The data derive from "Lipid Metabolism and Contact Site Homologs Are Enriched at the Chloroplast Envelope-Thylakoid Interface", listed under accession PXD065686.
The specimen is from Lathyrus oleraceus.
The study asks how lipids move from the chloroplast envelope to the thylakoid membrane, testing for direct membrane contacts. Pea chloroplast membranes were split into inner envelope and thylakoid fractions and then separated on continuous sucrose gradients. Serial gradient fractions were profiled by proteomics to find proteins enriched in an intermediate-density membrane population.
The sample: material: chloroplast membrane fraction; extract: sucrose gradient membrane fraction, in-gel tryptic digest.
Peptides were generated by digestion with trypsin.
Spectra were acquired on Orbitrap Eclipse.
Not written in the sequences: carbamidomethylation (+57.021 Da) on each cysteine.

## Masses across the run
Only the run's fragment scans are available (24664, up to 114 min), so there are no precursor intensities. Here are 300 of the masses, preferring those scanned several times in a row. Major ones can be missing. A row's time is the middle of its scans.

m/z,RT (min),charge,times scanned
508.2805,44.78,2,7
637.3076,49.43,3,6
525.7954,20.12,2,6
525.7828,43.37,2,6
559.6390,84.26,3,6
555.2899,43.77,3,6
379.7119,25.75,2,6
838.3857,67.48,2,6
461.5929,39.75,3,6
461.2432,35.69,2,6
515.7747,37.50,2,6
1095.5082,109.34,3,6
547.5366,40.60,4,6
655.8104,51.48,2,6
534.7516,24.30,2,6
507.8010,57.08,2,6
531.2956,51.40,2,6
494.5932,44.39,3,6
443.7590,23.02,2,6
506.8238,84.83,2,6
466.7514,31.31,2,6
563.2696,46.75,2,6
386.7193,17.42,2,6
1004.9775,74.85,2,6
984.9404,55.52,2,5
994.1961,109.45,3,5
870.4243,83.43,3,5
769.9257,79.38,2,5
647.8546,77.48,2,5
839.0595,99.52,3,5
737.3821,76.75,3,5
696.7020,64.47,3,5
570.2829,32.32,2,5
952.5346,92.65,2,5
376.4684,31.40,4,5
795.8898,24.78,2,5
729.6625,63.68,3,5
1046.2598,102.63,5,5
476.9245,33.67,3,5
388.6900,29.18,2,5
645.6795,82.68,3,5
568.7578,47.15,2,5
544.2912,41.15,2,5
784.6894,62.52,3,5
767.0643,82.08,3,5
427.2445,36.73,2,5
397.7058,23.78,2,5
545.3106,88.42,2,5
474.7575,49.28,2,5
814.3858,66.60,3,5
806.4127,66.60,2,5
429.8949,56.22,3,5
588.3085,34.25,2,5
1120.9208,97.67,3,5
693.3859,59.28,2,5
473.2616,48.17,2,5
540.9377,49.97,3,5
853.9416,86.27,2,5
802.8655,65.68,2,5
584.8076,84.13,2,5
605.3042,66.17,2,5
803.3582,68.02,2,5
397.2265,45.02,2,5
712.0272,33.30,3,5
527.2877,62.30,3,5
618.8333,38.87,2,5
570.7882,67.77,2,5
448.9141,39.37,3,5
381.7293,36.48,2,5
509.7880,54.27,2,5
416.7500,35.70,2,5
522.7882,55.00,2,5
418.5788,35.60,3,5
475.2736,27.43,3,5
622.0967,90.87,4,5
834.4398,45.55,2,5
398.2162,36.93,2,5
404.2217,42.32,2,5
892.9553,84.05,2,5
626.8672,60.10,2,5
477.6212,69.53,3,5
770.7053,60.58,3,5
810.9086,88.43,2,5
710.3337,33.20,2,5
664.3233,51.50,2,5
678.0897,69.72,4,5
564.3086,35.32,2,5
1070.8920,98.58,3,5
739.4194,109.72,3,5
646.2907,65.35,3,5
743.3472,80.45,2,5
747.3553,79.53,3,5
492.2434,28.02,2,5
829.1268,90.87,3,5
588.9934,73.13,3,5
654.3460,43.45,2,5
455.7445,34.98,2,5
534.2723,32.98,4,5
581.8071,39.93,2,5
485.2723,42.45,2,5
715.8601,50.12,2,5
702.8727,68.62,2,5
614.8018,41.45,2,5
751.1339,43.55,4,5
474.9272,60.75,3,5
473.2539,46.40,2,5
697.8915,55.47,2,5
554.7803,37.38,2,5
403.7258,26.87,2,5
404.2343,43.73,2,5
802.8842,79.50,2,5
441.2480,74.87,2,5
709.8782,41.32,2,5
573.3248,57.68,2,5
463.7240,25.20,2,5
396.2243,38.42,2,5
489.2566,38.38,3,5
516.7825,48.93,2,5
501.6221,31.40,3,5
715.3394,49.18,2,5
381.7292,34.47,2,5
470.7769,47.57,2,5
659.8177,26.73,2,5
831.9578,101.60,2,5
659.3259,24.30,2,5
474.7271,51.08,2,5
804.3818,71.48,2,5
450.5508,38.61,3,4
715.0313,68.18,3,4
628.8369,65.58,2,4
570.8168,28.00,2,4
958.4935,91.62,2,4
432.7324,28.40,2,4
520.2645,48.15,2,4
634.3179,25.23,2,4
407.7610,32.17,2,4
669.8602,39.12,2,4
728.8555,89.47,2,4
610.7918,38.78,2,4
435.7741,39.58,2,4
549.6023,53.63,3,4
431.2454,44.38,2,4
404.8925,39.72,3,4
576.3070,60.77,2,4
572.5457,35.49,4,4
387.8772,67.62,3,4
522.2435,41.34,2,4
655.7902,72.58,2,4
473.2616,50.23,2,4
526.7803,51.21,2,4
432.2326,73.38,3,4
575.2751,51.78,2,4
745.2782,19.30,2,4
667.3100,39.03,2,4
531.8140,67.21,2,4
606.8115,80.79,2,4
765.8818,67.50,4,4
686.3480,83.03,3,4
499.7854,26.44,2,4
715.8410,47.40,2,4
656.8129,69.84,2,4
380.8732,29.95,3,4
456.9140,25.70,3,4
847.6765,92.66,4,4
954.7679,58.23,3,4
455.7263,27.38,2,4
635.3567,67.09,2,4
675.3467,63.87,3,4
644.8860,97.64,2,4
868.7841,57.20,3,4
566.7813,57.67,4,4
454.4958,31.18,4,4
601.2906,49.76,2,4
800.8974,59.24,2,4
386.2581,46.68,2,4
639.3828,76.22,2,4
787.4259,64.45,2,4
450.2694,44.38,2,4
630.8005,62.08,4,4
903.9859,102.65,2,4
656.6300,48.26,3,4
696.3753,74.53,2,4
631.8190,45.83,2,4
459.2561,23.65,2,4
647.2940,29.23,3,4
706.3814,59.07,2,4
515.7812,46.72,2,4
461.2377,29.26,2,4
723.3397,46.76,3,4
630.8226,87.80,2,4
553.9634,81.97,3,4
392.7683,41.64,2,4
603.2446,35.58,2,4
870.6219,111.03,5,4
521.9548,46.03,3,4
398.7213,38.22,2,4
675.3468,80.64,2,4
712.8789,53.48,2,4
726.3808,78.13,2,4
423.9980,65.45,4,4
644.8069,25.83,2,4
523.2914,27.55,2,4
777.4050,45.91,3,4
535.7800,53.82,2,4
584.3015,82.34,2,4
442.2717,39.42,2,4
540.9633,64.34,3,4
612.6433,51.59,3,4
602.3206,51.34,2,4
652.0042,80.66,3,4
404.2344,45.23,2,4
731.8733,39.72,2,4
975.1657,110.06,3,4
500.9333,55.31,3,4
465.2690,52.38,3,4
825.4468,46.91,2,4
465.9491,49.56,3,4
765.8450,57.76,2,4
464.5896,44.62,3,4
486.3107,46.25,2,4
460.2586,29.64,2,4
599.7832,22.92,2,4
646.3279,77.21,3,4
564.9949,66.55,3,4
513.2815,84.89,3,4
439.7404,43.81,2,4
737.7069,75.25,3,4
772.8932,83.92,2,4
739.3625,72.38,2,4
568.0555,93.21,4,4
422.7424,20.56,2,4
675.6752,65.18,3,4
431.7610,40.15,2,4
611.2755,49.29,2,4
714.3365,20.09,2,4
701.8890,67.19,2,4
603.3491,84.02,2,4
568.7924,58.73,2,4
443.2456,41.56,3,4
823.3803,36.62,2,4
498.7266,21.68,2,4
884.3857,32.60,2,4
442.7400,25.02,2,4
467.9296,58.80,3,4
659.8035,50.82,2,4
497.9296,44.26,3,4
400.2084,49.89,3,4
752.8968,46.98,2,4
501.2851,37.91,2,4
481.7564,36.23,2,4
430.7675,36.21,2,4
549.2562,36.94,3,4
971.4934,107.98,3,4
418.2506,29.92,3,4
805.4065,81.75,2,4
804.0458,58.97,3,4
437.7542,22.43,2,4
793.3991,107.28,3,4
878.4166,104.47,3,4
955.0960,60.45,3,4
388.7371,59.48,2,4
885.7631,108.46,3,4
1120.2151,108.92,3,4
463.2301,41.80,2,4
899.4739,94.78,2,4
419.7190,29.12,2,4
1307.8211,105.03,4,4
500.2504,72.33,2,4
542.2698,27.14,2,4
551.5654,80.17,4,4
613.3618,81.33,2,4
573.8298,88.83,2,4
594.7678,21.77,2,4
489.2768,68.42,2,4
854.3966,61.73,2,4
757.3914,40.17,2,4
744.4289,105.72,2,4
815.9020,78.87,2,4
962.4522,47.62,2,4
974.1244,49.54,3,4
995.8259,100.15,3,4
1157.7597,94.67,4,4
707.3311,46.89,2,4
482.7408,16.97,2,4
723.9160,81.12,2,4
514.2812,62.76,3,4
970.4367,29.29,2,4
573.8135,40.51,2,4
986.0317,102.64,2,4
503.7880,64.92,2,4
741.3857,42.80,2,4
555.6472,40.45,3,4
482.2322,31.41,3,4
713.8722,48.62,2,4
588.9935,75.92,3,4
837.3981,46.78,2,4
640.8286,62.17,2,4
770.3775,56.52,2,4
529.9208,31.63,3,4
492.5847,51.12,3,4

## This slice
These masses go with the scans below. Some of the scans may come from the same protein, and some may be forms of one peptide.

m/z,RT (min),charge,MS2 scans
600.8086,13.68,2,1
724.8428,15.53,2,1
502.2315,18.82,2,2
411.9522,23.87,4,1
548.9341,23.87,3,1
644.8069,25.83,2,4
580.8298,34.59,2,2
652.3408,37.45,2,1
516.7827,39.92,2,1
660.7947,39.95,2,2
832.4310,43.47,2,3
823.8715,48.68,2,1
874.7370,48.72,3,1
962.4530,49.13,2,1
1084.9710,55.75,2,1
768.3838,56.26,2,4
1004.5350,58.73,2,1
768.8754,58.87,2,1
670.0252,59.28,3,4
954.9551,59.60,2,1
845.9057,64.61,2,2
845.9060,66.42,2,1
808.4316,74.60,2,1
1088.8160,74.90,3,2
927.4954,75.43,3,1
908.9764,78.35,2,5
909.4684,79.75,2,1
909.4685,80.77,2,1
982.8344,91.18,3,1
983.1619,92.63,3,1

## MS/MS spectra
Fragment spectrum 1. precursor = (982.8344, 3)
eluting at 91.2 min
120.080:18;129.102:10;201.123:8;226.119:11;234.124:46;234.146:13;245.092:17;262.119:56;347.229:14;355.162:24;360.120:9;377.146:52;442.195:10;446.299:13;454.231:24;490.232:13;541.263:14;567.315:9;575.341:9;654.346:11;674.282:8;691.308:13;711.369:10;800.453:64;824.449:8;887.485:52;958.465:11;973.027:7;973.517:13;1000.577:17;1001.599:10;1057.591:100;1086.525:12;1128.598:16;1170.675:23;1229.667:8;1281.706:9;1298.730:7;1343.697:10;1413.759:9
Peak labels:
m/z 234.15: y2
m/z 347.23: y3
m/z 446.30: y4
m/z 575.34: y5
m/z 800.45: y7
m/z 887.49: y8
m/z 1000.58: y9
m/z 1057.59: y10
m/z 1170.68: y11
m/z 1298.73: y12
m/z 1413.76: y13
m/z 973.03: y17 2+
m/z 1128.60: y20 2+
m/z 262.12: b2
m/z 377.15: b3
m/z 490.23: b4
m/z 691.31: b6
m/z 129.10: y1-H2O
m/z 1281.71: y12-NH3
m/z 245.09: b2-NH3
m/z 360.12: b3-NH3
m/z 674.28: b6-NH3
m/z 234.12: a2
m/z 201.12: int. LS
m/z 226.12: int. PQ
m/z 355.16: int. PQE
m/z 442.20: int. SPQE
m/z 454.23: int. PQEV
m/z 567.32: int. PQEVI
m/z 654.35: int. PQEVIS
m/z 120.08: imm(F)
Ranked matches:
* NFDLNSPDVKQQFDQIGLSPQEVISK - very high
Protein: Protein TIC 40, chloroplastic (TIC40, Q8GT66)

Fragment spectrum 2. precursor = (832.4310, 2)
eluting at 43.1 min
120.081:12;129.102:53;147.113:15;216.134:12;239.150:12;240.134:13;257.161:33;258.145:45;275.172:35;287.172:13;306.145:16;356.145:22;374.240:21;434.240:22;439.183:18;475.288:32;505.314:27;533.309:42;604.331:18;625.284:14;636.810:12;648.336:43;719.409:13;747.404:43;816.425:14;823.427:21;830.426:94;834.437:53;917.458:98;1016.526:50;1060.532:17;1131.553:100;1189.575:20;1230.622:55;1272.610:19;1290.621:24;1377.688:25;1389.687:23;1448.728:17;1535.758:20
Peak labels:
m/z 147.11: y1
m/z 275.17: y2
m/z 374.24: y3
m/z 475.29: y4
m/z 604.33: y5
m/z 830.43: y7
m/z 917.46: y8
m/z 1016.53: y9
m/z 1131.55: y10
m/z 1230.62: y11
m/z 1377.69: y12
m/z 1448.73: y13
m/z 1535.76: y14
m/z 216.13: b2
m/z 287.17: b3
m/z 434.24: b4
m/z 533.31: b5
m/z 648.34: b6
m/z 747.40: b7
m/z 834.44: b8
m/z 1060.53: b10
m/z 1189.58: b11
m/z 1290.62: b12
m/z 1389.69: b13
m/z 129.10: y1-H2O
m/z 257.16: y2-H2O
m/z 258.15: y2-NH3
m/z 816.43: b8-H2O
m/z 1272.61: b12-H2O
m/z 636.81: b12-H2O 2+
m/z 505.31: a5
m/z 719.41: a7
m/z 823.43: parent-H2O 2+
m/z 306.15: int. SAF
m/z 356.15: int. PEE
m/z 120.08: imm(F)
Ranked matches:
* KSAFVDVSPEETVQK - very high
Protein: Protein TIC 40, chloroplastic (TIC40, Q8GT66)

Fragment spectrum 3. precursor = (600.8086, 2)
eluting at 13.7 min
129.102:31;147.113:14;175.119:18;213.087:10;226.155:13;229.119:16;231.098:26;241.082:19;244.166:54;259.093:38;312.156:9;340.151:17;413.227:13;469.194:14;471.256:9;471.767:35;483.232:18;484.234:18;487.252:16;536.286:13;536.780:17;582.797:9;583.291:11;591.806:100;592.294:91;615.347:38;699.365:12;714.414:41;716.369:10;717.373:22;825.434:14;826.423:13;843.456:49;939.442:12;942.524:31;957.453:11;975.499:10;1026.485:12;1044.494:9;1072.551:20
Peak labels:
m/z 147.11: y1
m/z 244.17: y2
m/z 487.25: y4
m/z 615.35: y5
m/z 714.41: y6
m/z 843.46: y7
m/z 942.52: y8
m/z 471.77: y8 2+
m/z 536.29: y9 2+
m/z 259.09: b2
m/z 957.45: b8
m/z 129.10: y1-H2O
m/z 226.16: y2-H2O
m/z 826.42: y7-NH3
m/z 413.23: y7-H2O 2+
m/z 241.08: b2-H2O
m/z 340.15: b3-H2O
m/z 469.19: b4-H2O
m/z 939.44: b8-H2O
m/z 231.10: a2
m/z 591.81: parent-H2O 2+
m/z 592.29: parent-NH3 2+
m/z 229.12: int. EV
m/z 471.26: int. EVKN
Ranked matches:
* EEVEVKNEPK - very high
Protein: Protein TIC 40, chloroplastic (TIC40, Q8GT66)

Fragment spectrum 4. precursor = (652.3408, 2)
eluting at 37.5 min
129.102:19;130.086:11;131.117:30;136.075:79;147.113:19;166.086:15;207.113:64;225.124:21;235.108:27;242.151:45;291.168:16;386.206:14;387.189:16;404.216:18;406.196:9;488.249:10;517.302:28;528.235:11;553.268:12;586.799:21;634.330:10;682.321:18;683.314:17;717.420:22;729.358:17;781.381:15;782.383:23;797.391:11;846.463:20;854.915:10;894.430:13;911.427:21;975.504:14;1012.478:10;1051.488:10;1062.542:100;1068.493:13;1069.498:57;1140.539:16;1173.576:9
Peak labels:
m/z 147.11: y1
m/z 404.22: y3
m/z 517.30: y4
m/z 717.42: y6
m/z 846.46: y7
m/z 975.50: y8
m/z 488.25: y8 2+
m/z 1062.54: y9
m/z 242.15: b2
m/z 129.10: y1-H2O
m/z 130.09: y1-NH3
m/z 386.21: y3-H2O
m/z 387.19: y3-NH3
m/z 1173.58: y10-NH3
m/z 586.80: y10-H2O 2+
m/z 225.12: b2-NH3
m/z 1140.54: b10-NH3
Ranked matches:
* LQSEESIIQEK - very high
Protein: ribose-5-phosphate isomerase (KIW84_014499, A0A9D5GZM5)

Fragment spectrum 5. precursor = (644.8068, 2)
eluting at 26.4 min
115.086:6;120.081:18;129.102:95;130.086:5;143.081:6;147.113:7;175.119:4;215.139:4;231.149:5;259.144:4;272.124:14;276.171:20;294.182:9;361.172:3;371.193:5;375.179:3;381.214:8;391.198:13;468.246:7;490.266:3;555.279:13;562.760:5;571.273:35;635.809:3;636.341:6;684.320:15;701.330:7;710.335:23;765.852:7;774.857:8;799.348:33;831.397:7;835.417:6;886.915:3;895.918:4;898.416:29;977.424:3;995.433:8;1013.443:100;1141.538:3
Peak labels:
m/z 147.11: y1
m/z 294.18: y2
m/z 381.21: y3
m/z 468.25: y4
m/z 555.28: y5
m/z 684.32: y6
m/z 799.35: y7
m/z 898.42: y8
m/z 1013.44: y9
m/z 1141.54: y10
m/z 571.27: y10 2+
m/z 276.17: b2
m/z 391.20: b3
m/z 490.27: b4
m/z 995.43: b9
m/z 129.10: y1-H2O
m/z 130.09: y1-NH3
m/z 562.76: y10-NH3 2+
m/z 259.14: b2-NH3
m/z 977.42: b9-H2O
m/z 120.08: imm(F)
Ranked matches:
* FKDVDESSSFK - very high
Protein: Protein TIC 40, chloroplastic (TIC40, Q8GT66)

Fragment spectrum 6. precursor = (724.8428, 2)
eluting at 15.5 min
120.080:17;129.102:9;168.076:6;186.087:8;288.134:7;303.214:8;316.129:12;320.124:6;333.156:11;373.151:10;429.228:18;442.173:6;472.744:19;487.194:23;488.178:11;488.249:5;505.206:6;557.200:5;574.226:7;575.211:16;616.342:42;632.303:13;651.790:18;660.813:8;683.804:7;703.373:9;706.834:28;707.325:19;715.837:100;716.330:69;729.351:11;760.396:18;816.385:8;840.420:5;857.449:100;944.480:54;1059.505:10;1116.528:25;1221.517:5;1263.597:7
Peak labels:
m/z 303.21: y2
m/z 616.34: y5
m/z 703.37: y6
m/z 760.40: y7
m/z 857.45: y8
m/z 429.23: y8 2+
m/z 944.48: y9
m/z 472.74: y9 2+
m/z 1059.51: y10
m/z 1116.53: y11
m/z 1263.60: y12
m/z 632.30: y12 2+
m/z 660.81: y13 2+
m/z 186.09: b2
m/z 333.16: b3
m/z 505.21: b5
m/z 651.79: b13 2+
m/z 129.10: y1-H2O
m/z 840.42: y8-NH3
m/z 168.08: b2-H2O
m/z 316.13: b3-NH3
m/z 373.15: b4-NH3
m/z 487.19: b5-H2O
m/z 488.18: b5-NH3
m/z 574.23: b6-H2O
m/z 575.21: b6-NH3
m/z 715.84: parent-H2O 2+
m/z 716.33: parent-NH3 2+
m/z 320.12: int. FGD
m/z 120.08: imm(F)
Ranked matches:
* QGFGDSPGSPSERK - very high
Protein: a variant or close relative of Protein TIC 40, chloroplastic (TIC40, Q8GT66)

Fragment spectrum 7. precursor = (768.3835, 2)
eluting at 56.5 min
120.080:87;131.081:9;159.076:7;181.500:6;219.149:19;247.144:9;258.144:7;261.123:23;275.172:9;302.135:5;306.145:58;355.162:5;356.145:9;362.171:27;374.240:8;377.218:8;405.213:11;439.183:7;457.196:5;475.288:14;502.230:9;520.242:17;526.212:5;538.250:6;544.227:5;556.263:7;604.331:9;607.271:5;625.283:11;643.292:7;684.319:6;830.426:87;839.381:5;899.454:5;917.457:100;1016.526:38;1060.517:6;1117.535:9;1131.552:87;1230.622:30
Relative to scan 2, the neutral mass is about 128.10 Da lighter. Recurring here: that scan's y3, y4, y5, y7, y8, y9, y10 and y11. Shifted by that mass: scan 2's b3 to 159.08 (b2 here), b4 to 306.15 (b3 here), b5 to 405.21 (b4 here), b6 to 520.24 (b5 here).
Peak labels:
m/z 275.17: y2
m/z 374.24: y3
m/z 475.29: y4
m/z 604.33: y5
m/z 830.43: y7
m/z 917.46: y8
m/z 1016.53: y9
m/z 1131.55: y10
m/z 1230.62: y11
m/z 159.08: b2
m/z 306.15: b3
m/z 405.21: b4
m/z 520.24: b5
m/z 258.14: y2-NH3
m/z 899.45: y8-H2O
m/z 502.23: b5-H2O
m/z 131.08: a2
m/z 377.22: a4
m/z 219.15: int. FV-CO
m/z 247.14: int. FV
m/z 302.14: int. DVS
m/z 356.15: int. PEE
m/z 362.17: int. FVD
m/z 457.20: int. PEET
m/z 556.26: int. PEETV
m/z 684.32: int. PEETVQ
m/z 120.08: imm(F)
Ranked matches:
* SAFVDVSPEETVQK - very high
Protein: Protein TIC 40, chloroplastic (TIC40, Q8GT66)

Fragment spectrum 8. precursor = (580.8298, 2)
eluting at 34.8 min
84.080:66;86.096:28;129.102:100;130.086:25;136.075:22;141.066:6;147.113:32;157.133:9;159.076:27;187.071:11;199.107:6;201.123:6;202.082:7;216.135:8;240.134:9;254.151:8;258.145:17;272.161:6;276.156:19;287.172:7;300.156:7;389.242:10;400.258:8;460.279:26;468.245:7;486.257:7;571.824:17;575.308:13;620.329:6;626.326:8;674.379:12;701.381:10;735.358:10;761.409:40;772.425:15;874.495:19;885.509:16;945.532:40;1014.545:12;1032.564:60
Peak labels:
m/z 147.11: y1
m/z 276.16: y2
m/z 389.24: y3
m/z 460.28: y4
m/z 575.31: y5
m/z 674.38: y6
m/z 761.41: y7
m/z 874.50: y8
m/z 945.53: y9
m/z 1032.56: y10
m/z 216.14: b2
m/z 287.17: b3
m/z 400.26: b4
m/z 701.38: b7
m/z 772.43: b8
m/z 885.51: b9
m/z 1014.55: b10
m/z 129.10: y1-H2O
m/z 130.09: y1-NH3
m/z 258.15: y2-H2O
m/z 199.11: b2-NH3
m/z 571.82: parent-H2O 2+
m/z 141.07: int. SA-H2O
m/z 159.08: int. SA
m/z 187.07: int. DA
m/z 201.12: int. LS
m/z 254.15: int. SAL-H2O
m/z 272.16: int. SAL
m/z 300.16: int. DAL
m/z 84.08: imm(K-NH3)
m/z 86.10: imm(L/I)
Ranked matches:
* KSALSVDALEK - very high
Protein: Protein TIC 40, chloroplastic (TIC40, Q8GT66)

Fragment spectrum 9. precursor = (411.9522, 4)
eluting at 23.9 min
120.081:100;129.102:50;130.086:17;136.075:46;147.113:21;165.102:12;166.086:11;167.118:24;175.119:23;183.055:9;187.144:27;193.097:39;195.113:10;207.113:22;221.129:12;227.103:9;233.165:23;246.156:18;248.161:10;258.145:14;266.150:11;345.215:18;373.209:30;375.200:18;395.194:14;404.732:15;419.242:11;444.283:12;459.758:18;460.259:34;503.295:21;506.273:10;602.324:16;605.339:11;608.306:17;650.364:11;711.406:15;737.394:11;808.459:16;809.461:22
Compared with scan 5, this peptide measures about 356.18 Da heavier. Shifted by that mass: scan 5's y1 to 503.30 (y4 here), y2 to 650.36 (y5 here), y3 to 737.39 (y6 here).
Peak labels:
m/z 175.12: y1
m/z 246.16: y2
m/z 375.20: y3
m/z 503.30: y4
m/z 650.36: y5
m/z 737.39: y6
m/z 120.08: imm(F)
Ranked matches:
* FKDVDESSSFKEAR - high
Protein: Protein TIC 40, chloroplastic (TIC40, Q8GT66)

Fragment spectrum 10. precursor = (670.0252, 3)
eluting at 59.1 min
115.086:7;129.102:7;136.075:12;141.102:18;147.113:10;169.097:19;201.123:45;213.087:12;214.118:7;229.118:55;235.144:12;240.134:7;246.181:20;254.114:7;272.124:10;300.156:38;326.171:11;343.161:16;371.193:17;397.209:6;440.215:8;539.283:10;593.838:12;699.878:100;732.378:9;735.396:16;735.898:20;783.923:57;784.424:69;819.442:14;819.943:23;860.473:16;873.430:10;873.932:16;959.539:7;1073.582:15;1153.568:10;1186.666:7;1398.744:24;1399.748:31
Peak labels:
m/z 147.11: y1
m/z 246.18: y2
m/z 732.38: y6
m/z 860.47: y7
m/z 959.54: y8
m/z 1073.58: y9
m/z 1186.67: y10
m/z 593.84: y10 2+
m/z 1398.74: y12
m/z 699.88: y12 2+
m/z 735.40: y13 2+
m/z 783.92: y14 2+
m/z 819.44: y15 2+
m/z 229.12: b2
m/z 300.16: b3
m/z 371.19: b4
m/z 539.28: b6
m/z 129.10: y1-H2O
m/z 873.43: b17-NH3 2+
m/z 201.12: a2
m/z 141.10: int. AP-CO
m/z 169.10: int. AP
m/z 213.09: int. PD
m/z 214.12: int. NV
m/z 240.13: int. AAP
m/z 254.11: int. EAA-H2O
m/z 272.12: int. EAA
m/z 326.17: int. PDI
m/z 343.16: int. DIN
m/z 397.21: int. APDI
m/z 440.22: int. PDIN
m/z 735.90: y13 2+ isotope
m/z 784.42: y14 2+ isotope
m/z 819.94: y15 2+ isotope
m/z 873.93: b17-NH3 2+ isotope
m/z 1399.75: y12 isotope
Ranked matches:
* VEAAAPAPDINVKEEVEVK - very high
Protein: Protein TIC 40, chloroplastic (TIC40, Q8GT66)

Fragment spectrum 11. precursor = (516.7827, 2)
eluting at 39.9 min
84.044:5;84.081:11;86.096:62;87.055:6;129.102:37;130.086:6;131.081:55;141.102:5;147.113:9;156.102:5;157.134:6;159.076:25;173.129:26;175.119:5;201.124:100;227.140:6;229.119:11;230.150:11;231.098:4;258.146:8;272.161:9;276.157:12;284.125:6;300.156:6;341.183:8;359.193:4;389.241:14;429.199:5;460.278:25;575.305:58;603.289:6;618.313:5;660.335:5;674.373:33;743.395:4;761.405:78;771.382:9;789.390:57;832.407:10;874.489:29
Relative to scan 8, this peptide measures about 128.09 Da lighter. Recurring here: scan 8's y1, y2, y3, y4, y5, y6, y7 and y8. Shifted by that mass: that scan's b3 to 159.08 (b2 here), b4 to 272.16 (b3 here).
Peak labels:
m/z 147.11: y1
m/z 276.16: y2
m/z 389.24: y3
m/z 460.28: y4
m/z 575.31: y5
m/z 674.37: y6
m/z 761.41: y7
m/z 874.49: y8
m/z 159.08: b2
m/z 272.16: b3
m/z 359.19: b4
m/z 129.10: y1-H2O
m/z 130.09: y1-NH3
m/z 258.15: y2-H2O
m/z 743.40: y7-H2O
m/z 341.18: b4-H2O
m/z 131.08: a2
m/z 173.13: int. LS-CO
m/z 201.12: int. LS
m/z 300.16: int. DAL
m/z 429.20: int. DALE
m/z 84.04: imm(E-H2O)
m/z 84.08: imm(K-NH3)
m/z 86.10: imm(L/I)
Ranked matches:
* SALSVDALEK - very high
Protein: Protein TIC 40, chloroplastic (TIC40, Q8GT66)

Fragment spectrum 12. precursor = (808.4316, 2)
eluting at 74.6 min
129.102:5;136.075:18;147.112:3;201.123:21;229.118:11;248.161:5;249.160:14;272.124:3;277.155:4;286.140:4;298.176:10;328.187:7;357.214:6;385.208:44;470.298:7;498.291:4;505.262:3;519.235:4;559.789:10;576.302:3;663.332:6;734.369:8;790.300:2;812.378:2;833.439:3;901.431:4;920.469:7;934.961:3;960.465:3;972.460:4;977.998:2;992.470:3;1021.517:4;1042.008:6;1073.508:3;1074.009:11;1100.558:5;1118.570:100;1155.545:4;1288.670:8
Peak labels:
m/z 147.11: y1
m/z 505.26: y5
m/z 576.30: y6
m/z 663.33: y7
m/z 734.37: y8
m/z 833.44: y9
m/z 920.47: y10
m/z 1021.52: y11
m/z 1118.57: y12
m/z 559.79: y12 2+
m/z 1288.67: y14
m/z 229.12: b2
m/z 328.19: b3
m/z 385.21: b4
m/z 498.29: b5
m/z 129.10: y1-H2O
m/z 1100.56: y12-H2O
m/z 201.12: a2
m/z 357.21: a4
m/z 470.30: a5
m/z 272.12: int. EAA
m/z 286.14: int. PTS
Ranked matches:
* DIVGIPTSVASASEAAK - very high
Protein: ribose-5-phosphate isomerase (KIW84_014499, A0A9D5GZM5)

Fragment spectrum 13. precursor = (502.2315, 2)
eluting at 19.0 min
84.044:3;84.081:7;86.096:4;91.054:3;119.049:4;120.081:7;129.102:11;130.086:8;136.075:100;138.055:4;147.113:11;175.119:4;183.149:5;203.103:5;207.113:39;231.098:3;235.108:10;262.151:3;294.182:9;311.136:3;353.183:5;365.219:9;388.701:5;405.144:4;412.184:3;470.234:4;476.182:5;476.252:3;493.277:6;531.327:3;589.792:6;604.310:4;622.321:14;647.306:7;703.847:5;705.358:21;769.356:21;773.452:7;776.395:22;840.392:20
Peak labels:
m/z 147.11: y1
m/z 294.18: y2
m/z 365.22: y3
m/z 493.28: y4
m/z 622.32: y5
m/z 769.36: y6
m/z 840.39: y7
m/z 235.11: b2
m/z 129.10: y1-H2O
m/z 130.09: y1-NH3
m/z 476.25: y4-NH3
m/z 705.36: y6-CH4SO
m/z 776.40: y7-CH4SO
m/z 412.18: y7-NH3 2+
m/z 207.11: a2
m/z 470.23: parent-CH4SO 2+
m/z 405.14: int. M[+15.9949]Q[+0.9840]Q
m/z 476.18: int. AM[+15.9949]Q[+0.9840]Q
m/z 84.04: imm(Q-NH3)
m/z 84.08: imm(K-NH3)
m/z 120.08: imm(F)
m/z 136.08: imm(Y)
Ranked matches:
* YAM[+15.9949]Q[+0.9840]QAFK - very high
Protein: Protein TIC 40, chloroplastic (TIC40, Q8GT66)

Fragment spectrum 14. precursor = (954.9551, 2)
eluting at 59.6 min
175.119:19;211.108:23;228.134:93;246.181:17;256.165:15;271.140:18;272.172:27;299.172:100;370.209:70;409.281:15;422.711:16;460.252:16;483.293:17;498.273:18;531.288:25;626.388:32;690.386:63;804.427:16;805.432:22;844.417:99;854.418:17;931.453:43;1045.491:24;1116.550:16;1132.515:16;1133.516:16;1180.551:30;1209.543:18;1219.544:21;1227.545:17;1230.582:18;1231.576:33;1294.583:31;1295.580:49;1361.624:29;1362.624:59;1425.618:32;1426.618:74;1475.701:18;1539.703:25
Peak labels:
m/z 246.18: y2
m/z 690.39: y6
m/z 804.43: y7
m/z 1294.58: y11
m/z 1425.62: y12
m/z 228.13: b2
m/z 299.17: b3
m/z 370.21: b4
m/z 483.29: b5
m/z 626.39: y6-CH4SO
m/z 1230.58: y11-CH4SO
m/z 1361.62: y12-CH4SO
m/z 211.11: b2-NH3
m/z 256.17: int. AAI
m/z 271.14: int. QAA
m/z 805.43: y7 isotope
m/z 1231.58: y11-CH4SO isotope
m/z 1295.58: y11 isotope
m/z 1362.62: y12-CH4SO isotope
m/z 1426.62: y12 isotope
Ranked matches:
* VQAAIMDCSQNPM[+15.9949]SIVK as its M+1 isotope - high
* VQAAIMDCSQ[+0.9840]NPM[+15.9949]SIVK - very low
The 1 Da shift has two readings: isotope or deamidation.
Protein: Protein TIC 40, chloroplastic (TIC40, Q8GT66)

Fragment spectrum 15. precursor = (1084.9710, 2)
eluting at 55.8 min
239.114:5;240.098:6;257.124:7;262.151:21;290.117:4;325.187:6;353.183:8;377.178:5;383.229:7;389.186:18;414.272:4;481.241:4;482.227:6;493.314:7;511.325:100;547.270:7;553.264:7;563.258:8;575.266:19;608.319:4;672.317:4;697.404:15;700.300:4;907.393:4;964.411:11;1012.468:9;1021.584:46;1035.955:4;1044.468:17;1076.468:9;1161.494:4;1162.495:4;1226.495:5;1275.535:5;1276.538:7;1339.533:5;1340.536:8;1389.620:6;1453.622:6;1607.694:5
Peak labels:
m/z 262.15: y2
m/z 377.18: y3
m/z 563.26: y4
m/z 907.39: y8
m/z 964.41: y9
m/z 1339.53: y12
m/z 257.12: b2
m/z 1161.49: y11-CH4SO
m/z 1275.54: y12-CH4SO
m/z 239.11: b2-H2O
m/z 240.10: b2-NH3
m/z 353.18: b3-NH3
m/z 481.24: b4-H2O
m/z 482.23: b4-NH3
m/z 553.26: b5-NH3
m/z 700.30: b6-NH3
m/z 1162.50: y11-CH4SO isotope
m/z 1276.54: y12-CH4SO isotope
Ranked matches:
* QQLEAM[+15.9949]LNNM[+15.9949]GGGTEWDSR - high
Protein: Protein TIC 40, chloroplastic (TIC40, Q8GT66)

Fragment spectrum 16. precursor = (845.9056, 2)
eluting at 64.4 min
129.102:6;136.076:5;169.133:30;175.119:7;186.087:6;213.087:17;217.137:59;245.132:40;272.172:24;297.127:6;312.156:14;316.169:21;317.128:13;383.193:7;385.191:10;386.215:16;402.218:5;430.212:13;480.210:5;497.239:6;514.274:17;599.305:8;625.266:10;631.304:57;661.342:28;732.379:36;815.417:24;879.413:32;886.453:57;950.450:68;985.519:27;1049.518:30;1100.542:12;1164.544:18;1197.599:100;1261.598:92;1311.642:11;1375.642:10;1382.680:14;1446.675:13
Peak labels:
m/z 175.12: y1
m/z 272.17: y2
m/z 386.22: y3
m/z 514.27: y4
m/z 661.34: y5
m/z 732.38: y6
m/z 879.41: y7
m/z 950.45: y8
m/z 1049.52: y9
m/z 1164.54: y10
m/z 1261.60: y11
m/z 631.30: y11 2+
m/z 1375.64: y12
m/z 1446.68: y13
m/z 245.13: b2
m/z 316.17: b3
m/z 430.21: b4
m/z 815.42: y7-CH4SO
m/z 886.45: y8-CH4SO
m/z 985.52: y9-CH4SO
m/z 1100.54: y10-CH4SO
m/z 1197.60: y11-CH4SO
m/z 599.31: y11-CH4SO 2+
m/z 1311.64: y12-CH4SO
m/z 1382.68: y13-CH4SO
m/z 625.27: b6-NH3
m/z 217.14: a2
m/z 402.22: a4
m/z 186.09: int. AN
m/z 213.09: int. PD
m/z 312.16: int. PDV
m/z 317.13: int. MAN
m/z 383.19: int. PDVA
Ranked matches:
* IMANPDVAM[+15.9949]AFQNPR - very high
Protein: Protein TIC 40, chloroplastic (TIC40, Q8GT66)

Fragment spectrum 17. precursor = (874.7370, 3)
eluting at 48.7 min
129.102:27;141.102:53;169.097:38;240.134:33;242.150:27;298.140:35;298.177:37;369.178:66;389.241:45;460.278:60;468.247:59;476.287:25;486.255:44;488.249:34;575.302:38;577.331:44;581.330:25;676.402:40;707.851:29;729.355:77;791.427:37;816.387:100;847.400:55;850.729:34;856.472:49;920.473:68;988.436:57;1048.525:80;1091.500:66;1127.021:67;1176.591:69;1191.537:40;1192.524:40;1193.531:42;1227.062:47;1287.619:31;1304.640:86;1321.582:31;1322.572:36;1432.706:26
Peak labels:
m/z 488.25: y4
m/z 729.36: y7
m/z 816.39: y8
m/z 988.44: y10
m/z 1192.52: y12
m/z 1321.58: y13
m/z 847.40: y16 2+
m/z 169.10: b2
m/z 240.13: b3
m/z 369.18: b4
m/z 141.10: a2
m/z 298.14: int. PAE
m/z 1193.53: y12 isotope
Ranked matches:
* APAEASQNGTPFKQ[+0.9840]GFGDSPGSPSER as its M+2 isotope - high
Protein: a variant or close relative of Protein TIC 40, chloroplastic (TIC40, Q8GT66)

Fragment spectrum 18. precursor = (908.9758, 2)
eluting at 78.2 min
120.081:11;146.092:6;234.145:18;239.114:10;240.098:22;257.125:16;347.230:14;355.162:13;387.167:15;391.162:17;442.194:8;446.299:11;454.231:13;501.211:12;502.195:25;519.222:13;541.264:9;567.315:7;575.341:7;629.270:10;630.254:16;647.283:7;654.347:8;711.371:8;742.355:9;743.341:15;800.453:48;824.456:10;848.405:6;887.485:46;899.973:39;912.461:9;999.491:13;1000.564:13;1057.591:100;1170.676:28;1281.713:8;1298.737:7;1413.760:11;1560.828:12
Against scan 1, this peptide measures about 1129.54 Da lighter. Recurring here: that scan's y5, y7, y8, y9, y10, y11, y12 and y13.
Peak labels:
m/z 234.15: y2
m/z 347.23: y3
m/z 446.30: y4
m/z 575.34: y5
m/z 800.45: y7
m/z 887.49: y8
m/z 1000.56: y9
m/z 1057.59: y10
m/z 1170.68: y11
m/z 1298.74: y12
m/z 1413.76: y13
m/z 1560.83: y14
m/z 257.13: b2
m/z 519.22: b4
m/z 647.28: b5
m/z 1281.71: y12-NH3
m/z 239.11: b2-H2O
m/z 240.10: b2-NH3
m/z 387.17: b3-NH3
m/z 501.21: b4-H2O
m/z 502.20: b4-NH3
m/z 629.27: b5-H2O
m/z 630.25: b5-NH3
m/z 742.36: b6-H2O
m/z 743.34: b6-NH3
m/z 912.46: b8-H2O
m/z 999.49: b9-H2O
m/z 899.97: parent-H2O 2+
m/z 355.16: int. PQE
m/z 391.16: int. QFD
m/z 442.19: int. SPQE
m/z 454.23: int. PQEV
m/z 567.32: int. PQEVI
m/z 654.35: int. PQEVIS
m/z 120.08: imm(F)
Ranked matches:
* QQFDQIGLSPQEVISK - very high
Protein: Protein TIC 40, chloroplastic (TIC40, Q8GT66)

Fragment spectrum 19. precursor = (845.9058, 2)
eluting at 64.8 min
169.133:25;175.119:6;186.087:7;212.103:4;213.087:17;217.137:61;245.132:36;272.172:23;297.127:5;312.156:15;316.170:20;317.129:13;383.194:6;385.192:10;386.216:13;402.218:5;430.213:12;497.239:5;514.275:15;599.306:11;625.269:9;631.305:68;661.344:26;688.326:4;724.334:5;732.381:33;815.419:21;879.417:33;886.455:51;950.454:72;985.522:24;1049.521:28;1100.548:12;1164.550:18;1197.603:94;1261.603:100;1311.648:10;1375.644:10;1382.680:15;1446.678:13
The same precursor as scan 16 and at about the same time. Shared peaks include scan 16's y7, y8, y9, y10, y11, y11 2+, y12 and y13.
Peak labels:
m/z 175.12: y1
m/z 272.17: y2
m/z 386.22: y3
m/z 514.28: y4
m/z 661.34: y5
m/z 732.38: y6
m/z 879.42: y7
m/z 950.45: y8
m/z 1049.52: y9
m/z 1164.55: y10
m/z 1261.60: y11
m/z 631.31: y11 2+
m/z 1375.64: y12
m/z 688.33: y12 2+
m/z 1446.68: y13
m/z 245.13: b2
m/z 316.17: b3
m/z 430.21: b4
m/z 815.42: y7-CH4SO
m/z 886.46: y8-CH4SO
m/z 985.52: y9-CH4SO
m/z 1100.55: y10-CH4SO
m/z 1197.60: y11-CH4SO
m/z 599.31: y11-CH4SO 2+
m/z 1311.65: y12-CH4SO
m/z 1382.68: y13-CH4SO
m/z 625.27: b6-NH3
m/z 724.33: b7-NH3
m/z 217.14: a2
m/z 402.22: a4
m/z 186.09: int. AN
m/z 212.10: int. NP
m/z 213.09: int. PD
m/z 312.16: int. PDV
m/z 317.13: int. MAN
m/z 383.19: int. PDVA
Ranked matches:
* IMANPDVAM[+15.9949]AFQNPR - very high
Protein: Protein TIC 40, chloroplastic (TIC40, Q8GT66)

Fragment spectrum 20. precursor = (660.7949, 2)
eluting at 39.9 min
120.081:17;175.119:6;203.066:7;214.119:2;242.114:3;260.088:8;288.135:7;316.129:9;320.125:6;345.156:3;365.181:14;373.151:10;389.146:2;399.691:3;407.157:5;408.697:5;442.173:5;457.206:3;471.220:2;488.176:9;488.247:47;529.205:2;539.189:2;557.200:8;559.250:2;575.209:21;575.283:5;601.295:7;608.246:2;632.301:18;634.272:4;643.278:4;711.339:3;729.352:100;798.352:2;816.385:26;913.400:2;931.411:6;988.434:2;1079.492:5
Relative to scan 6, the neutral mass is about 128.10 Da lighter. Moved by the same mass: scan 6's y2 to 175.12 (y1 here), y5 to 488.25 (y4 here), y6 to 575.28 (y5 here), y7 to 632.30 (y6 here), y8 to 729.35 (y7 here).
Peak labels:
m/z 175.12: y1
m/z 488.25: y4
m/z 575.28: y5
m/z 632.30: y6
m/z 729.35: y7
m/z 365.18: y7 2+
m/z 816.39: y8
m/z 408.70: y8 2+
m/z 931.41: y9
m/z 988.43: y10
m/z 471.22: y4-NH3
m/z 711.34: y7-H2O
m/z 399.69: y8-H2O 2+
m/z 913.40: y9-H2O
m/z 457.21: y9-H2O 2+
m/z 559.25: y11-H2O 2+
m/z 316.13: b3-NH3
m/z 373.15: b4-NH3
m/z 488.18: b5-NH3
m/z 575.21: b6-NH3
m/z 203.07: int. DS
m/z 242.11: int. SPG
m/z 260.09: int. GDS
m/z 320.13: int. FGD
m/z 407.16: int. FGDS
m/z 120.08: imm(F)
Ranked matches:
* QGFGDSPGSPSER - very high
Protein: a variant or close relative of Protein TIC 40, chloroplastic (TIC40, Q8GT66)

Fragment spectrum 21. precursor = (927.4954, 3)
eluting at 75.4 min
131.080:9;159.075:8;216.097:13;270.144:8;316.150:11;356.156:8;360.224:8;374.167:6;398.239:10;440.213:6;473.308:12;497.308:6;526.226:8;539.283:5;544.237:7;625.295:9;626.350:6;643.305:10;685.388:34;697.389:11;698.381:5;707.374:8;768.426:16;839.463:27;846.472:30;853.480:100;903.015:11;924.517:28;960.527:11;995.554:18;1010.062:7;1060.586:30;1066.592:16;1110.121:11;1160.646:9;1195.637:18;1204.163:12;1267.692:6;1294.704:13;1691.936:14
Peak labels:
m/z 360.22: y3
m/z 473.31: y4
m/z 685.39: y6
m/z 853.48: y8
m/z 924.52: y9
m/z 995.55: y10
m/z 1066.59: y11
m/z 1195.64: y12
m/z 1294.70: y13
m/z 1691.94: y17
m/z 846.47: y17 2+
m/z 903.02: y18 2+
m/z 960.53: y19 2+
m/z 1010.06: y20 2+
m/z 1060.59: y21 2+
m/z 1110.12: y22 2+
m/z 1160.65: y23 2+
m/z 1204.16: y24 2+
m/z 159.08: b2
m/z 374.17: b4
m/z 356.16: b4-H2O
m/z 544.24: b6-H2O
m/z 643.31: b7-H2O
m/z 131.08: a2
m/z 216.10: int. SQ
m/z 270.14: int. PAT
m/z 316.15: int. TVD
m/z 398.24: int. PATK
m/z 440.21: int. PDIN
m/z 497.31: int. PATKV
m/z 539.28: int. PDINV
m/z 626.35: int. PATKVE
Ranked matches:
* SASQSTVTVDIPATKVEAAAPAPDINVK - very high
Protein: Protein TIC 40, chloroplastic (TIC40, Q8GT66)

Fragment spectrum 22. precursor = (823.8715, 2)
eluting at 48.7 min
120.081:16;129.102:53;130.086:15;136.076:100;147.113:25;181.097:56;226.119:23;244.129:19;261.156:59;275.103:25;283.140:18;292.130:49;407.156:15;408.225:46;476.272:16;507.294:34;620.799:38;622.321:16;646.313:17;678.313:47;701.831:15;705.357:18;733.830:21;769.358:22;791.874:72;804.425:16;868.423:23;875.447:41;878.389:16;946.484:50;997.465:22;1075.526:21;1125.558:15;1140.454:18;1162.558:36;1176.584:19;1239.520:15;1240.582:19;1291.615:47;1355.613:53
Peak labels:
m/z 147.11: y1
m/z 261.16: y2
m/z 408.23: y3
m/z 507.29: y4
m/z 622.32: y5
m/z 769.36: y6
m/z 868.42: y7
m/z 997.47: y8
m/z 1125.56: y9
m/z 1240.58: y10
m/z 620.80: y10 2+
m/z 1355.61: y11
m/z 678.31: y11 2+
m/z 292.13: b2
m/z 407.16: b3
m/z 878.39: b7
m/z 1140.45: b9
m/z 1239.52: b10
m/z 129.10: y1-H2O
m/z 130.09: y1-NH3
m/z 244.13: y2-NH3
m/z 705.36: y6-CH4SO
m/z 804.43: y7-CH4SO
m/z 1176.58: y10-CH4SO
m/z 1291.62: y11-CH4SO
m/z 646.31: y11-CH4SO 2+
m/z 733.83: y12-NH3 2+
m/z 275.10: b2-NH3
m/z 791.87: parent-CH4SO 2+
m/z 120.08: imm(F)
m/z 136.08: imm(Y)
Ranked matches:
* YQN[+0.9840]DKEVM[+15.9949]DVFNK - very high
Protein: Protein TIC 40, chloroplastic (TIC40, Q8GT66)

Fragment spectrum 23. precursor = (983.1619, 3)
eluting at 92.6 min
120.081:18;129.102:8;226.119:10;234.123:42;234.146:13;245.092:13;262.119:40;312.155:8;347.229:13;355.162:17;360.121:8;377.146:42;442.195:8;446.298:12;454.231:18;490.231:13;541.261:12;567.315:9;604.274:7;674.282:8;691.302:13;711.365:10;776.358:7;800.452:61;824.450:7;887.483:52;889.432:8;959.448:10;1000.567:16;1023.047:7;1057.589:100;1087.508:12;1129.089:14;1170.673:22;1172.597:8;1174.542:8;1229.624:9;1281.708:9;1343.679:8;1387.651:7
Relative to scan 1, this peptide measures about 0.98 Da heavier. Shared peaks include that scan's y2, y3, y4, y7, y8, y9, y10 and y11. Shifted by that mass, divided by the ion's charge: that scan's y20 2+ to 1129.09.
Peak labels:
m/z 234.15: y2
m/z 347.23: y3
m/z 446.30: y4
m/z 800.45: y7
m/z 887.48: y8
m/z 1000.57: y9
m/z 1057.59: y10
m/z 1170.67: y11
m/z 1023.05: y18 2+
m/z 1129.09: y20 2+
m/z 1172.60: y21 2+
m/z 1229.62: y22 2+
m/z 1343.68: y24 2+
m/z 262.12: b2
m/z 377.15: b3
m/z 490.23: b4
m/z 604.27: b5
m/z 691.30: b6
m/z 1387.65: b12
m/z 129.10: y1-H2O
m/z 1281.71: y12-NH3
m/z 245.09: b2-NH3
m/z 360.12: b3-NH3
m/z 674.28: b6-NH3
m/z 234.12: a2
m/z 226.12: int. PQ
m/z 312.16: int. PDV
m/z 355.16: int. PQE
m/z 442.20: int. SPQE
m/z 454.23: int. PQEV
m/z 567.32: int. PQEVI
m/z 120.08: imm(F)
Ranked matches:
* NFDLNSPDVKQQ[+0.9840]FDQIGLSPQEVISK - low
* NFDLNSPDVKQ[+0.9840]QFDQIGLSPQEVISK - low
These differ only in where the modification sits.
Protein: Protein TIC 40, chloroplastic (TIC40, Q8GT66)

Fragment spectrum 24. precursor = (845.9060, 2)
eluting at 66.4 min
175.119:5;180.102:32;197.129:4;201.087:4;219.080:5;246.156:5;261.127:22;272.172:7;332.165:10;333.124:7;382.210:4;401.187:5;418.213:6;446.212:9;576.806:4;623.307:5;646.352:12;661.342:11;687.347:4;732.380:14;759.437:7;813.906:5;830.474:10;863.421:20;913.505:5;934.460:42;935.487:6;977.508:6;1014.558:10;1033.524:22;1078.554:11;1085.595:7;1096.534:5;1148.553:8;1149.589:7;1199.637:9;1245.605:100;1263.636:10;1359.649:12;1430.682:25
Same precursor as scan 19, but 2 min later. A modification may sit on another residue here, which would move the fragments between the two sites. The peaks in common include scan 19's y1, y2, y5 and y6.
Peak labels:
m/z 175.12: y1
m/z 272.17: y2
m/z 661.34: y5
m/z 732.38: y6
m/z 863.42: y7
m/z 934.46: y8
m/z 1033.52: y9
m/z 1148.55: y10
m/z 1245.61: y11
m/z 623.31: y11 2+
m/z 1359.65: y12
m/z 1430.68: y13
m/z 261.13: b2
m/z 332.17: b3
m/z 446.21: b4
m/z 197.13: b2-CH4SO
m/z 382.21: b4-CH4SO
m/z 418.21: a4
m/z 813.91: parent-CH4SO 2+
m/z 219.08: int. M[+15.9949]A
m/z 333.12: int. M[+15.9949]AN
Ranked matches:
* IM[+15.9949]ANPDVAMAFQNPR - very high
Protein: Protein TIC 40, chloroplastic (TIC40, Q8GT66)
Another precursor seems to contribute: EAVQNATM[+15.9949]ALSLAEAR, charge 2, m/z 845.93; its peaks: b2 201.09, y2 246.16, y6 646.35, y7 759.44, y8 830.47, y9 977.51, y10 1078.55, y11 1149.59, y12 1263.64

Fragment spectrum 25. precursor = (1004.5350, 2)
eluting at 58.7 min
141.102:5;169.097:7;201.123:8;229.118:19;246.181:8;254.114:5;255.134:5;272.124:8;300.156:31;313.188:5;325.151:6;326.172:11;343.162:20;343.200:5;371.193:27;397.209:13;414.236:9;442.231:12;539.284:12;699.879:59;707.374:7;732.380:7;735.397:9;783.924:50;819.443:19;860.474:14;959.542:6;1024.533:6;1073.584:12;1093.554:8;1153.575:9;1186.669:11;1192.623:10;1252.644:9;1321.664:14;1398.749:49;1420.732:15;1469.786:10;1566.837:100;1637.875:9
Same neutral mass as scan 10, at another charge and at about the same time. Recurring here: scan 10's y8, y9, y10, y12, y12 2+, y13 2+, y14 2+ and y15 2+.
Peak labels:
m/z 246.18: y2
m/z 732.38: y6
m/z 860.47: y7
m/z 959.54: y8
m/z 1073.58: y9
m/z 1186.67: y10
m/z 1398.75: y12
m/z 699.88: y12 2+
m/z 1469.79: y13
m/z 735.40: y13 2+
m/z 1566.84: y14
m/z 783.92: y14 2+
m/z 1637.88: y15
m/z 819.44: y15 2+
m/z 229.12: b2
m/z 300.16: b3
m/z 371.19: b4
m/z 442.23: b5
m/z 539.28: b6
m/z 707.37: b8
m/z 201.12: a2
m/z 343.20: a4
m/z 414.24: a5
m/z 141.10: int. AP-CO
m/z 169.10: int. AP
m/z 254.11: int. EAA-H2O
m/z 272.12: int. EAA
m/z 326.17: int. PDI
m/z 343.16: int. DIN
m/z 397.21: int. APDI
Ranked matches:
* VEAAAPAPDINVKEEVEVK - very high
Protein: Protein TIC 40, chloroplastic (TIC40, Q8GT66)

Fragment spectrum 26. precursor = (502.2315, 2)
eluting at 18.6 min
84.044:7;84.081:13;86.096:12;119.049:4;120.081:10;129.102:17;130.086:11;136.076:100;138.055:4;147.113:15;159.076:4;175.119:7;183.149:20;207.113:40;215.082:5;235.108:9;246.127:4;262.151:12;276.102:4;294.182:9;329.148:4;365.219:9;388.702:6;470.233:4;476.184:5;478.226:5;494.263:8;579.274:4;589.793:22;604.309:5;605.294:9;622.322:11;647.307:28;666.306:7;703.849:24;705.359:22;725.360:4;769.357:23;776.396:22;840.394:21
The same precursor as scan 13 and at about the same time. A modification may sit on another residue here, which would move the fragments between the two sites. Recurring here: scan 13's b2, y1, y2, y3, y5, y6 and y7.
Peak labels:
m/z 147.11: y1
m/z 294.18: y2
m/z 365.22: y3
m/z 494.26: y4
m/z 622.32: y5
m/z 769.36: y6
m/z 840.39: y7
m/z 235.11: b2
m/z 129.10: y1-H2O
m/z 130.09: y1-NH3
m/z 605.29: y5-NH3
m/z 705.36: y6-CH4SO
m/z 776.40: y7-CH4SO
m/z 207.11: a2
m/z 470.23: parent-CH4SO 2+
m/z 276.10: int. M[+15.9949]Q
m/z 329.15: int. QQ[+0.9840]A
m/z 476.18: int. AM[+15.9949]QQ[+0.9840]
m/z 84.04: imm(Q-NH3)
m/z 84.08: imm(K-NH3)
m/z 120.08: imm(F)
m/z 136.08: imm(Y)
Ranked matches:
* YAM[+15.9949]QQ[+0.9840]AFK - very high
Protein: Protein TIC 40, chloroplastic (TIC40, Q8GT66)

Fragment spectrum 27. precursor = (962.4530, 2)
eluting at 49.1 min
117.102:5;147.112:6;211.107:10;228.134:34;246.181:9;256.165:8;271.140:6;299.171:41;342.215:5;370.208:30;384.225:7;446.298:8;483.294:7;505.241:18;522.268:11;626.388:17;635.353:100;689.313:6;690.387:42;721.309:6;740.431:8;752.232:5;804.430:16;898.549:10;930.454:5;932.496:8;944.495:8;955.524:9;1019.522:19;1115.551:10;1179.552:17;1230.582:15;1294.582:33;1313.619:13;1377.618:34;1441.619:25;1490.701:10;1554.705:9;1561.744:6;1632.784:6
Peak labels:
m/z 147.11: y1
m/z 246.18: y2
m/z 446.30: y4
m/z 690.39: y6
m/z 804.43: y7
m/z 932.50: y8
m/z 1019.52: y9
m/z 1179.55: y10
m/z 1294.58: y11
m/z 1441.62: y12
m/z 721.31: y12 2+
m/z 1554.71: y13
m/z 228.13: b2
m/z 299.17: b3
m/z 370.21: b4
m/z 483.29: b5
m/z 626.39: y6-CH4SO
m/z 740.43: y7-CH4SO
m/z 955.52: y9-CH4SO
m/z 1115.55: y10-CH4SO
m/z 1230.58: y11-CH4SO
m/z 1377.62: y12-CH4SO
m/z 689.31: y12-CH4SO 2+
m/z 1490.70: y13-CH4SO
m/z 1561.74: y14-CH4SO
m/z 1632.78: y15-CH4SO
m/z 211.11: b2-NH3
m/z 342.22: a4
m/z 930.45: parent-CH4SO 2+
m/z 256.17: int. AAI
m/z 271.14: int. QAA
m/z 384.23: int. QAAI
Ranked matches:
* VQAAIM[+15.9949]DCSQNPM[+15.9949]SIVK - very high
Protein: Protein TIC 40, chloroplastic (TIC40, Q8GT66)

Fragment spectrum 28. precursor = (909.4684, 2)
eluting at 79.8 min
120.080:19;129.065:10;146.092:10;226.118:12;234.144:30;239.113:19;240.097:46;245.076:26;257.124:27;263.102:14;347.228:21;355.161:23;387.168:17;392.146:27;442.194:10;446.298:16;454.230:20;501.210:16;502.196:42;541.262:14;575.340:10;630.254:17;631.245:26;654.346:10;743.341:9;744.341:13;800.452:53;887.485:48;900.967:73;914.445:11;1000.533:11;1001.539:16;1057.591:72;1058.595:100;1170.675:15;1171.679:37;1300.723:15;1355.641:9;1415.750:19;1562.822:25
Relative to scan 18, the neutral mass is about 0.99 Da heavier. The peaks in common include that scan's y2, y3, y4, y5, y7, y8, y10 and y11.
Peak labels:
m/z 234.14: y2
m/z 347.23: y3
m/z 446.30: y4
m/z 575.34: y5
m/z 800.45: y7
m/z 887.49: y8
m/z 1057.59: y10
m/z 1170.68: y11
m/z 257.12: b2
m/z 239.11: b2-H2O
m/z 240.10: b2-NH3
m/z 387.17: b3-NH3
m/z 501.21: b4-H2O
m/z 502.20: b4-NH3
m/z 630.25: b5-H2O
m/z 743.34: b6-H2O
m/z 226.12: int. PQ
m/z 245.08: int. DQ[+0.9840]
m/z 263.10: int. FD
m/z 355.16: int. PQE
m/z 392.15: int. FDQ[+0.9840]
m/z 442.19: int. SPQE
m/z 454.23: int. PQEV
m/z 654.35: int. PQEVIS
m/z 120.08: imm(F)
Ranked matches:
* QQFDQ[+0.9840]IGLSPQEVISK - very high
Protein: Protein TIC 40, chloroplastic (TIC40, Q8GT66)

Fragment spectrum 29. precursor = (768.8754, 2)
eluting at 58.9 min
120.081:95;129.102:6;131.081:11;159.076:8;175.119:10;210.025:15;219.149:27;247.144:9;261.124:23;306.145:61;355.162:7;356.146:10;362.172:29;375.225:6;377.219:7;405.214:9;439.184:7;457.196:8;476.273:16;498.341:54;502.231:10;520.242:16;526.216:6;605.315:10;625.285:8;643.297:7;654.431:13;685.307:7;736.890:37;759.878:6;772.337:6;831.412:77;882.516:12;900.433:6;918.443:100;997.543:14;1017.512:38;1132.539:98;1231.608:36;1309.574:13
Against scan 7, this peptide measures about 0.98 Da heavier. Shared peaks include that scan's b2, b3, b4 and b5. Shifted by that mass: that scan's y3 to 375.23, y4 to 476.27, y5 to 605.32, y7 to 831.41, y8 to 918.44.
Peak labels:
m/z 375.23: y3
m/z 476.27: y4
m/z 605.32: y5
m/z 831.41: y7
m/z 918.44: y8
m/z 1017.51: y9
m/z 1132.54: y10
m/z 1231.61: y11
m/z 159.08: b2
m/z 306.15: b3
m/z 405.21: b4
m/z 520.24: b5
m/z 129.10: y1-H2O
m/z 900.43: y8-H2O
m/z 502.23: b5-H2O
m/z 131.08: a2
m/z 377.22: a4
m/z 759.88: parent-H2O 2+
m/z 219.15: int. FV-CO
m/z 247.14: int. FV
m/z 356.15: int. PEE
m/z 362.17: int. FVD
m/z 457.20: int. PEET
m/z 685.31: int. PEETVQ[+0.9840]
m/z 120.08: imm(F)
Ranked matches:
* SAFVDVSPEETVQ[+0.9840]K - very high
Protein: Protein TIC 40, chloroplastic (TIC40, Q8GT66)

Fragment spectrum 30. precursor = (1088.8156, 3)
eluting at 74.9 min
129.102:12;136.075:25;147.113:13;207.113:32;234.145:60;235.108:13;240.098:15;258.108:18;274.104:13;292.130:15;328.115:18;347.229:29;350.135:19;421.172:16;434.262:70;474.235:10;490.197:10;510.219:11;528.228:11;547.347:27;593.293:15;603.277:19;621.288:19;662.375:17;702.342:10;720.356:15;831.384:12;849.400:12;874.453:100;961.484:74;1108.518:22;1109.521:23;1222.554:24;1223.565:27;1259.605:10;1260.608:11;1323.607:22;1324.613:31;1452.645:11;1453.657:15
Peak labels: no assignments
Ranked matches: no confident match
Some peaks fit a peptide that may have been co-isolated: AYGESIVESETTESAEQETNM[+15.9949]SPDDLSLSK, charge 3, m/z 1088.48; its peaks: y1 147.11, y2 234.15, b2 235.11, b3 292.13, y3 347.23, b4 421.17, y4 434.26, y5 547.35, b6 621.29, y6 662.38, b7 720.36, b8 849.40, y8 874.45, y9 961.48, y10 1108.52, y11 1222.55, y12 1323.61, y13 1452.65

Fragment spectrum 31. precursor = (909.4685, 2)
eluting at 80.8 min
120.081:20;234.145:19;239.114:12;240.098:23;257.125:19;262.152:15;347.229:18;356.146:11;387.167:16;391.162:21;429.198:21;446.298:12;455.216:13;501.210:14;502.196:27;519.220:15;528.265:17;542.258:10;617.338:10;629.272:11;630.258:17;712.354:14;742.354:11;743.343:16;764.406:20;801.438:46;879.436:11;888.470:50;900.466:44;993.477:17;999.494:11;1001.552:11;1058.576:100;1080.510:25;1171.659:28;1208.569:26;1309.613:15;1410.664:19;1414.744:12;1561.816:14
Same precursor as scan 28. A modification may sit on another residue here, which would move the fragments between the two sites. The peaks in common include scan 28's b2, y2, y3 and y4.
Peak labels:
m/z 234.15: y2
m/z 347.23: y3
m/z 446.30: y4
m/z 801.44: y7
m/z 888.47: y8
m/z 1001.55: y9
m/z 1058.58: y10
m/z 1171.66: y11
m/z 1414.74: y13
m/z 1561.82: y14
m/z 257.13: b2
m/z 519.22: b4
m/z 239.11: b2-H2O
m/z 240.10: b2-NH3
m/z 387.17: b3-NH3
m/z 501.21: b4-H2O
m/z 502.20: b4-NH3
m/z 629.27: b5-H2O
m/z 630.26: b5-NH3
m/z 742.35: b6-H2O
m/z 743.34: b6-NH3
m/z 999.49: b9-H2O
m/z 900.47: parent-H2O 2+
m/z 356.15: int. PQ[+0.9840]E
m/z 391.16: int. QFD
m/z 455.22: int. PQ[+0.9840]EV
m/z 120.08: imm(F)
Ranked matches:
* QQFDQIGLSPQ[+0.9840]EVISK - high
Protein: Protein TIC 40, chloroplastic (TIC40, Q8GT66)

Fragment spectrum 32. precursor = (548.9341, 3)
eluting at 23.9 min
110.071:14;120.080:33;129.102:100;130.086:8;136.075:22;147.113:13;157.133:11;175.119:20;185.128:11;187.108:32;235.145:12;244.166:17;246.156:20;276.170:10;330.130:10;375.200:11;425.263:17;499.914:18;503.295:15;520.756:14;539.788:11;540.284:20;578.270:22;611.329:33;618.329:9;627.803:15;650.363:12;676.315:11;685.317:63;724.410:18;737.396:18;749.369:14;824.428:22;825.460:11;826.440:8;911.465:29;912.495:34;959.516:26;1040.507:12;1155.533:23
The same neutral mass as scan 9, at another charge and at about the same time. The peaks in common include scan 9's y1, y2, y3, y4, y5 and y6.
Peak labels:
m/z 175.12: y1
m/z 246.16: y2
m/z 375.20: y3
m/z 503.30: y4
m/z 650.36: y5
m/z 737.40: y6
m/z 824.43: y7
m/z 911.47: y8
m/z 1040.51: y9
m/z 520.76: y9 2+
m/z 1155.53: y10
m/z 578.27: y10 2+
m/z 627.80: y11 2+
m/z 685.32: y12 2+
m/z 749.37: y13 2+
m/z 499.91: y13 3+
m/z 276.17: b2
m/z 676.32: y12-H2O 2+
m/z 330.13: int. DVD
m/z 120.08: imm(F)
Ranked matches:
* FKDVDESSSFKEAR - very high
Protein: Protein TIC 40, chloroplastic (TIC40, Q8GT66)

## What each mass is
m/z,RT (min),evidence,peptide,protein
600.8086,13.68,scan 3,EEVEVKNEPK,TIC40
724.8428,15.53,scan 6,QGFGDSPGSPSERK,a variant or close relative of TIC40
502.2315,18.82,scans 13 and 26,YAM[+15.9949]Q[+0.9840]QAFK,TIC40
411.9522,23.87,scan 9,FKDVDESSSFKEAR,TIC40
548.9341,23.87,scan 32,FKDVDESSSFKEAR,TIC40
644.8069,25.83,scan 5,FKDVDESSSFK,TIC40
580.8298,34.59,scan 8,KSALSVDALEK,TIC40
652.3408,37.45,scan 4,LQSEESIIQEK,ribose-5-phosphate isomerase (A0A9D5GZM5)
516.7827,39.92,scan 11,SALSVDALEK,TIC40
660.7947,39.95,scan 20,QGFGDSPGSPSER,a variant or close relative of TIC40
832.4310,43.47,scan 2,KSAFVDVSPEETVQK,TIC40
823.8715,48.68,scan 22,YQN[+0.9840]DKEVM[+15.9949]DVFNK,TIC40
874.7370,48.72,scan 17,APAEASQNGTPFKQ[+0.9840]GFGDSPGSPSER as its M+2 isotope,a variant or close relative of TIC40
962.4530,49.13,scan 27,VQAAIM[+15.9949]DCSQNPM[+15.9949]SIVK,TIC40
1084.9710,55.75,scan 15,QQLEAM[+15.9949]LNNM[+15.9949]GGGTEWDSR,TIC40
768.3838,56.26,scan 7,SAFVDVSPEETVQK,TIC40
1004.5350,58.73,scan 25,VEAAAPAPDINVKEEVEVK,TIC40
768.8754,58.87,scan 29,SAFVDVSPEETVQ[+0.9840]K,TIC40
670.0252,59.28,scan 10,VEAAAPAPDINVKEEVEVK,TIC40
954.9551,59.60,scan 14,VQAAIMDCSQNPM[+15.9949]SIVK as its M+1 isotope,TIC40
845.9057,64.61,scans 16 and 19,IMANPDVAM[+15.9949]AFQNPR,TIC40
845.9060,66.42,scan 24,IM[+15.9949]ANPDVAMAFQNPR,TIC40
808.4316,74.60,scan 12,DIVGIPTSVASASEAAK,ribose-5-phosphate isomerase (A0A9D5GZM5)
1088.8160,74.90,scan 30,not assigned,-
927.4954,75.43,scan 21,SASQSTVTVDIPATKVEAAAPAPDINVK,TIC40
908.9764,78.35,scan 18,QQFDQIGLSPQEVISK,TIC40
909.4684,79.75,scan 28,QQFDQ[+0.9840]IGLSPQEVISK,TIC40
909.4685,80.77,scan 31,QQFDQIGLSPQ[+0.9840]EVISK,TIC40
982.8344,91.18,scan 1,NFDLNSPDVKQQFDQIGLSPQEVISK,TIC40
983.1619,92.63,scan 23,NFDLNSPDVKQQ[+0.9840]FDQIGLSPQEVISK (site uncertain),TIC40

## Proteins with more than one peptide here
- Scans 1, 2, 3, 5, 6, 7, 8, 9, 10, 11, 13, 14, 15, 16, 17, 18, 19, 20, 21, 22, 23, 24, 25, 26, 27, 28, 29, 31 and 32: 19 peptides of Protein TIC 40, chloroplastic (TIC40, Q8GT66) or of its close relatives.
- Scans 4 and 12: 2 peptides of ribose-5-phosphate isomerase (KIW84_014499, A0A9D5GZM5). These scans cover residues 93-109 and 147-157 of its 294 residues.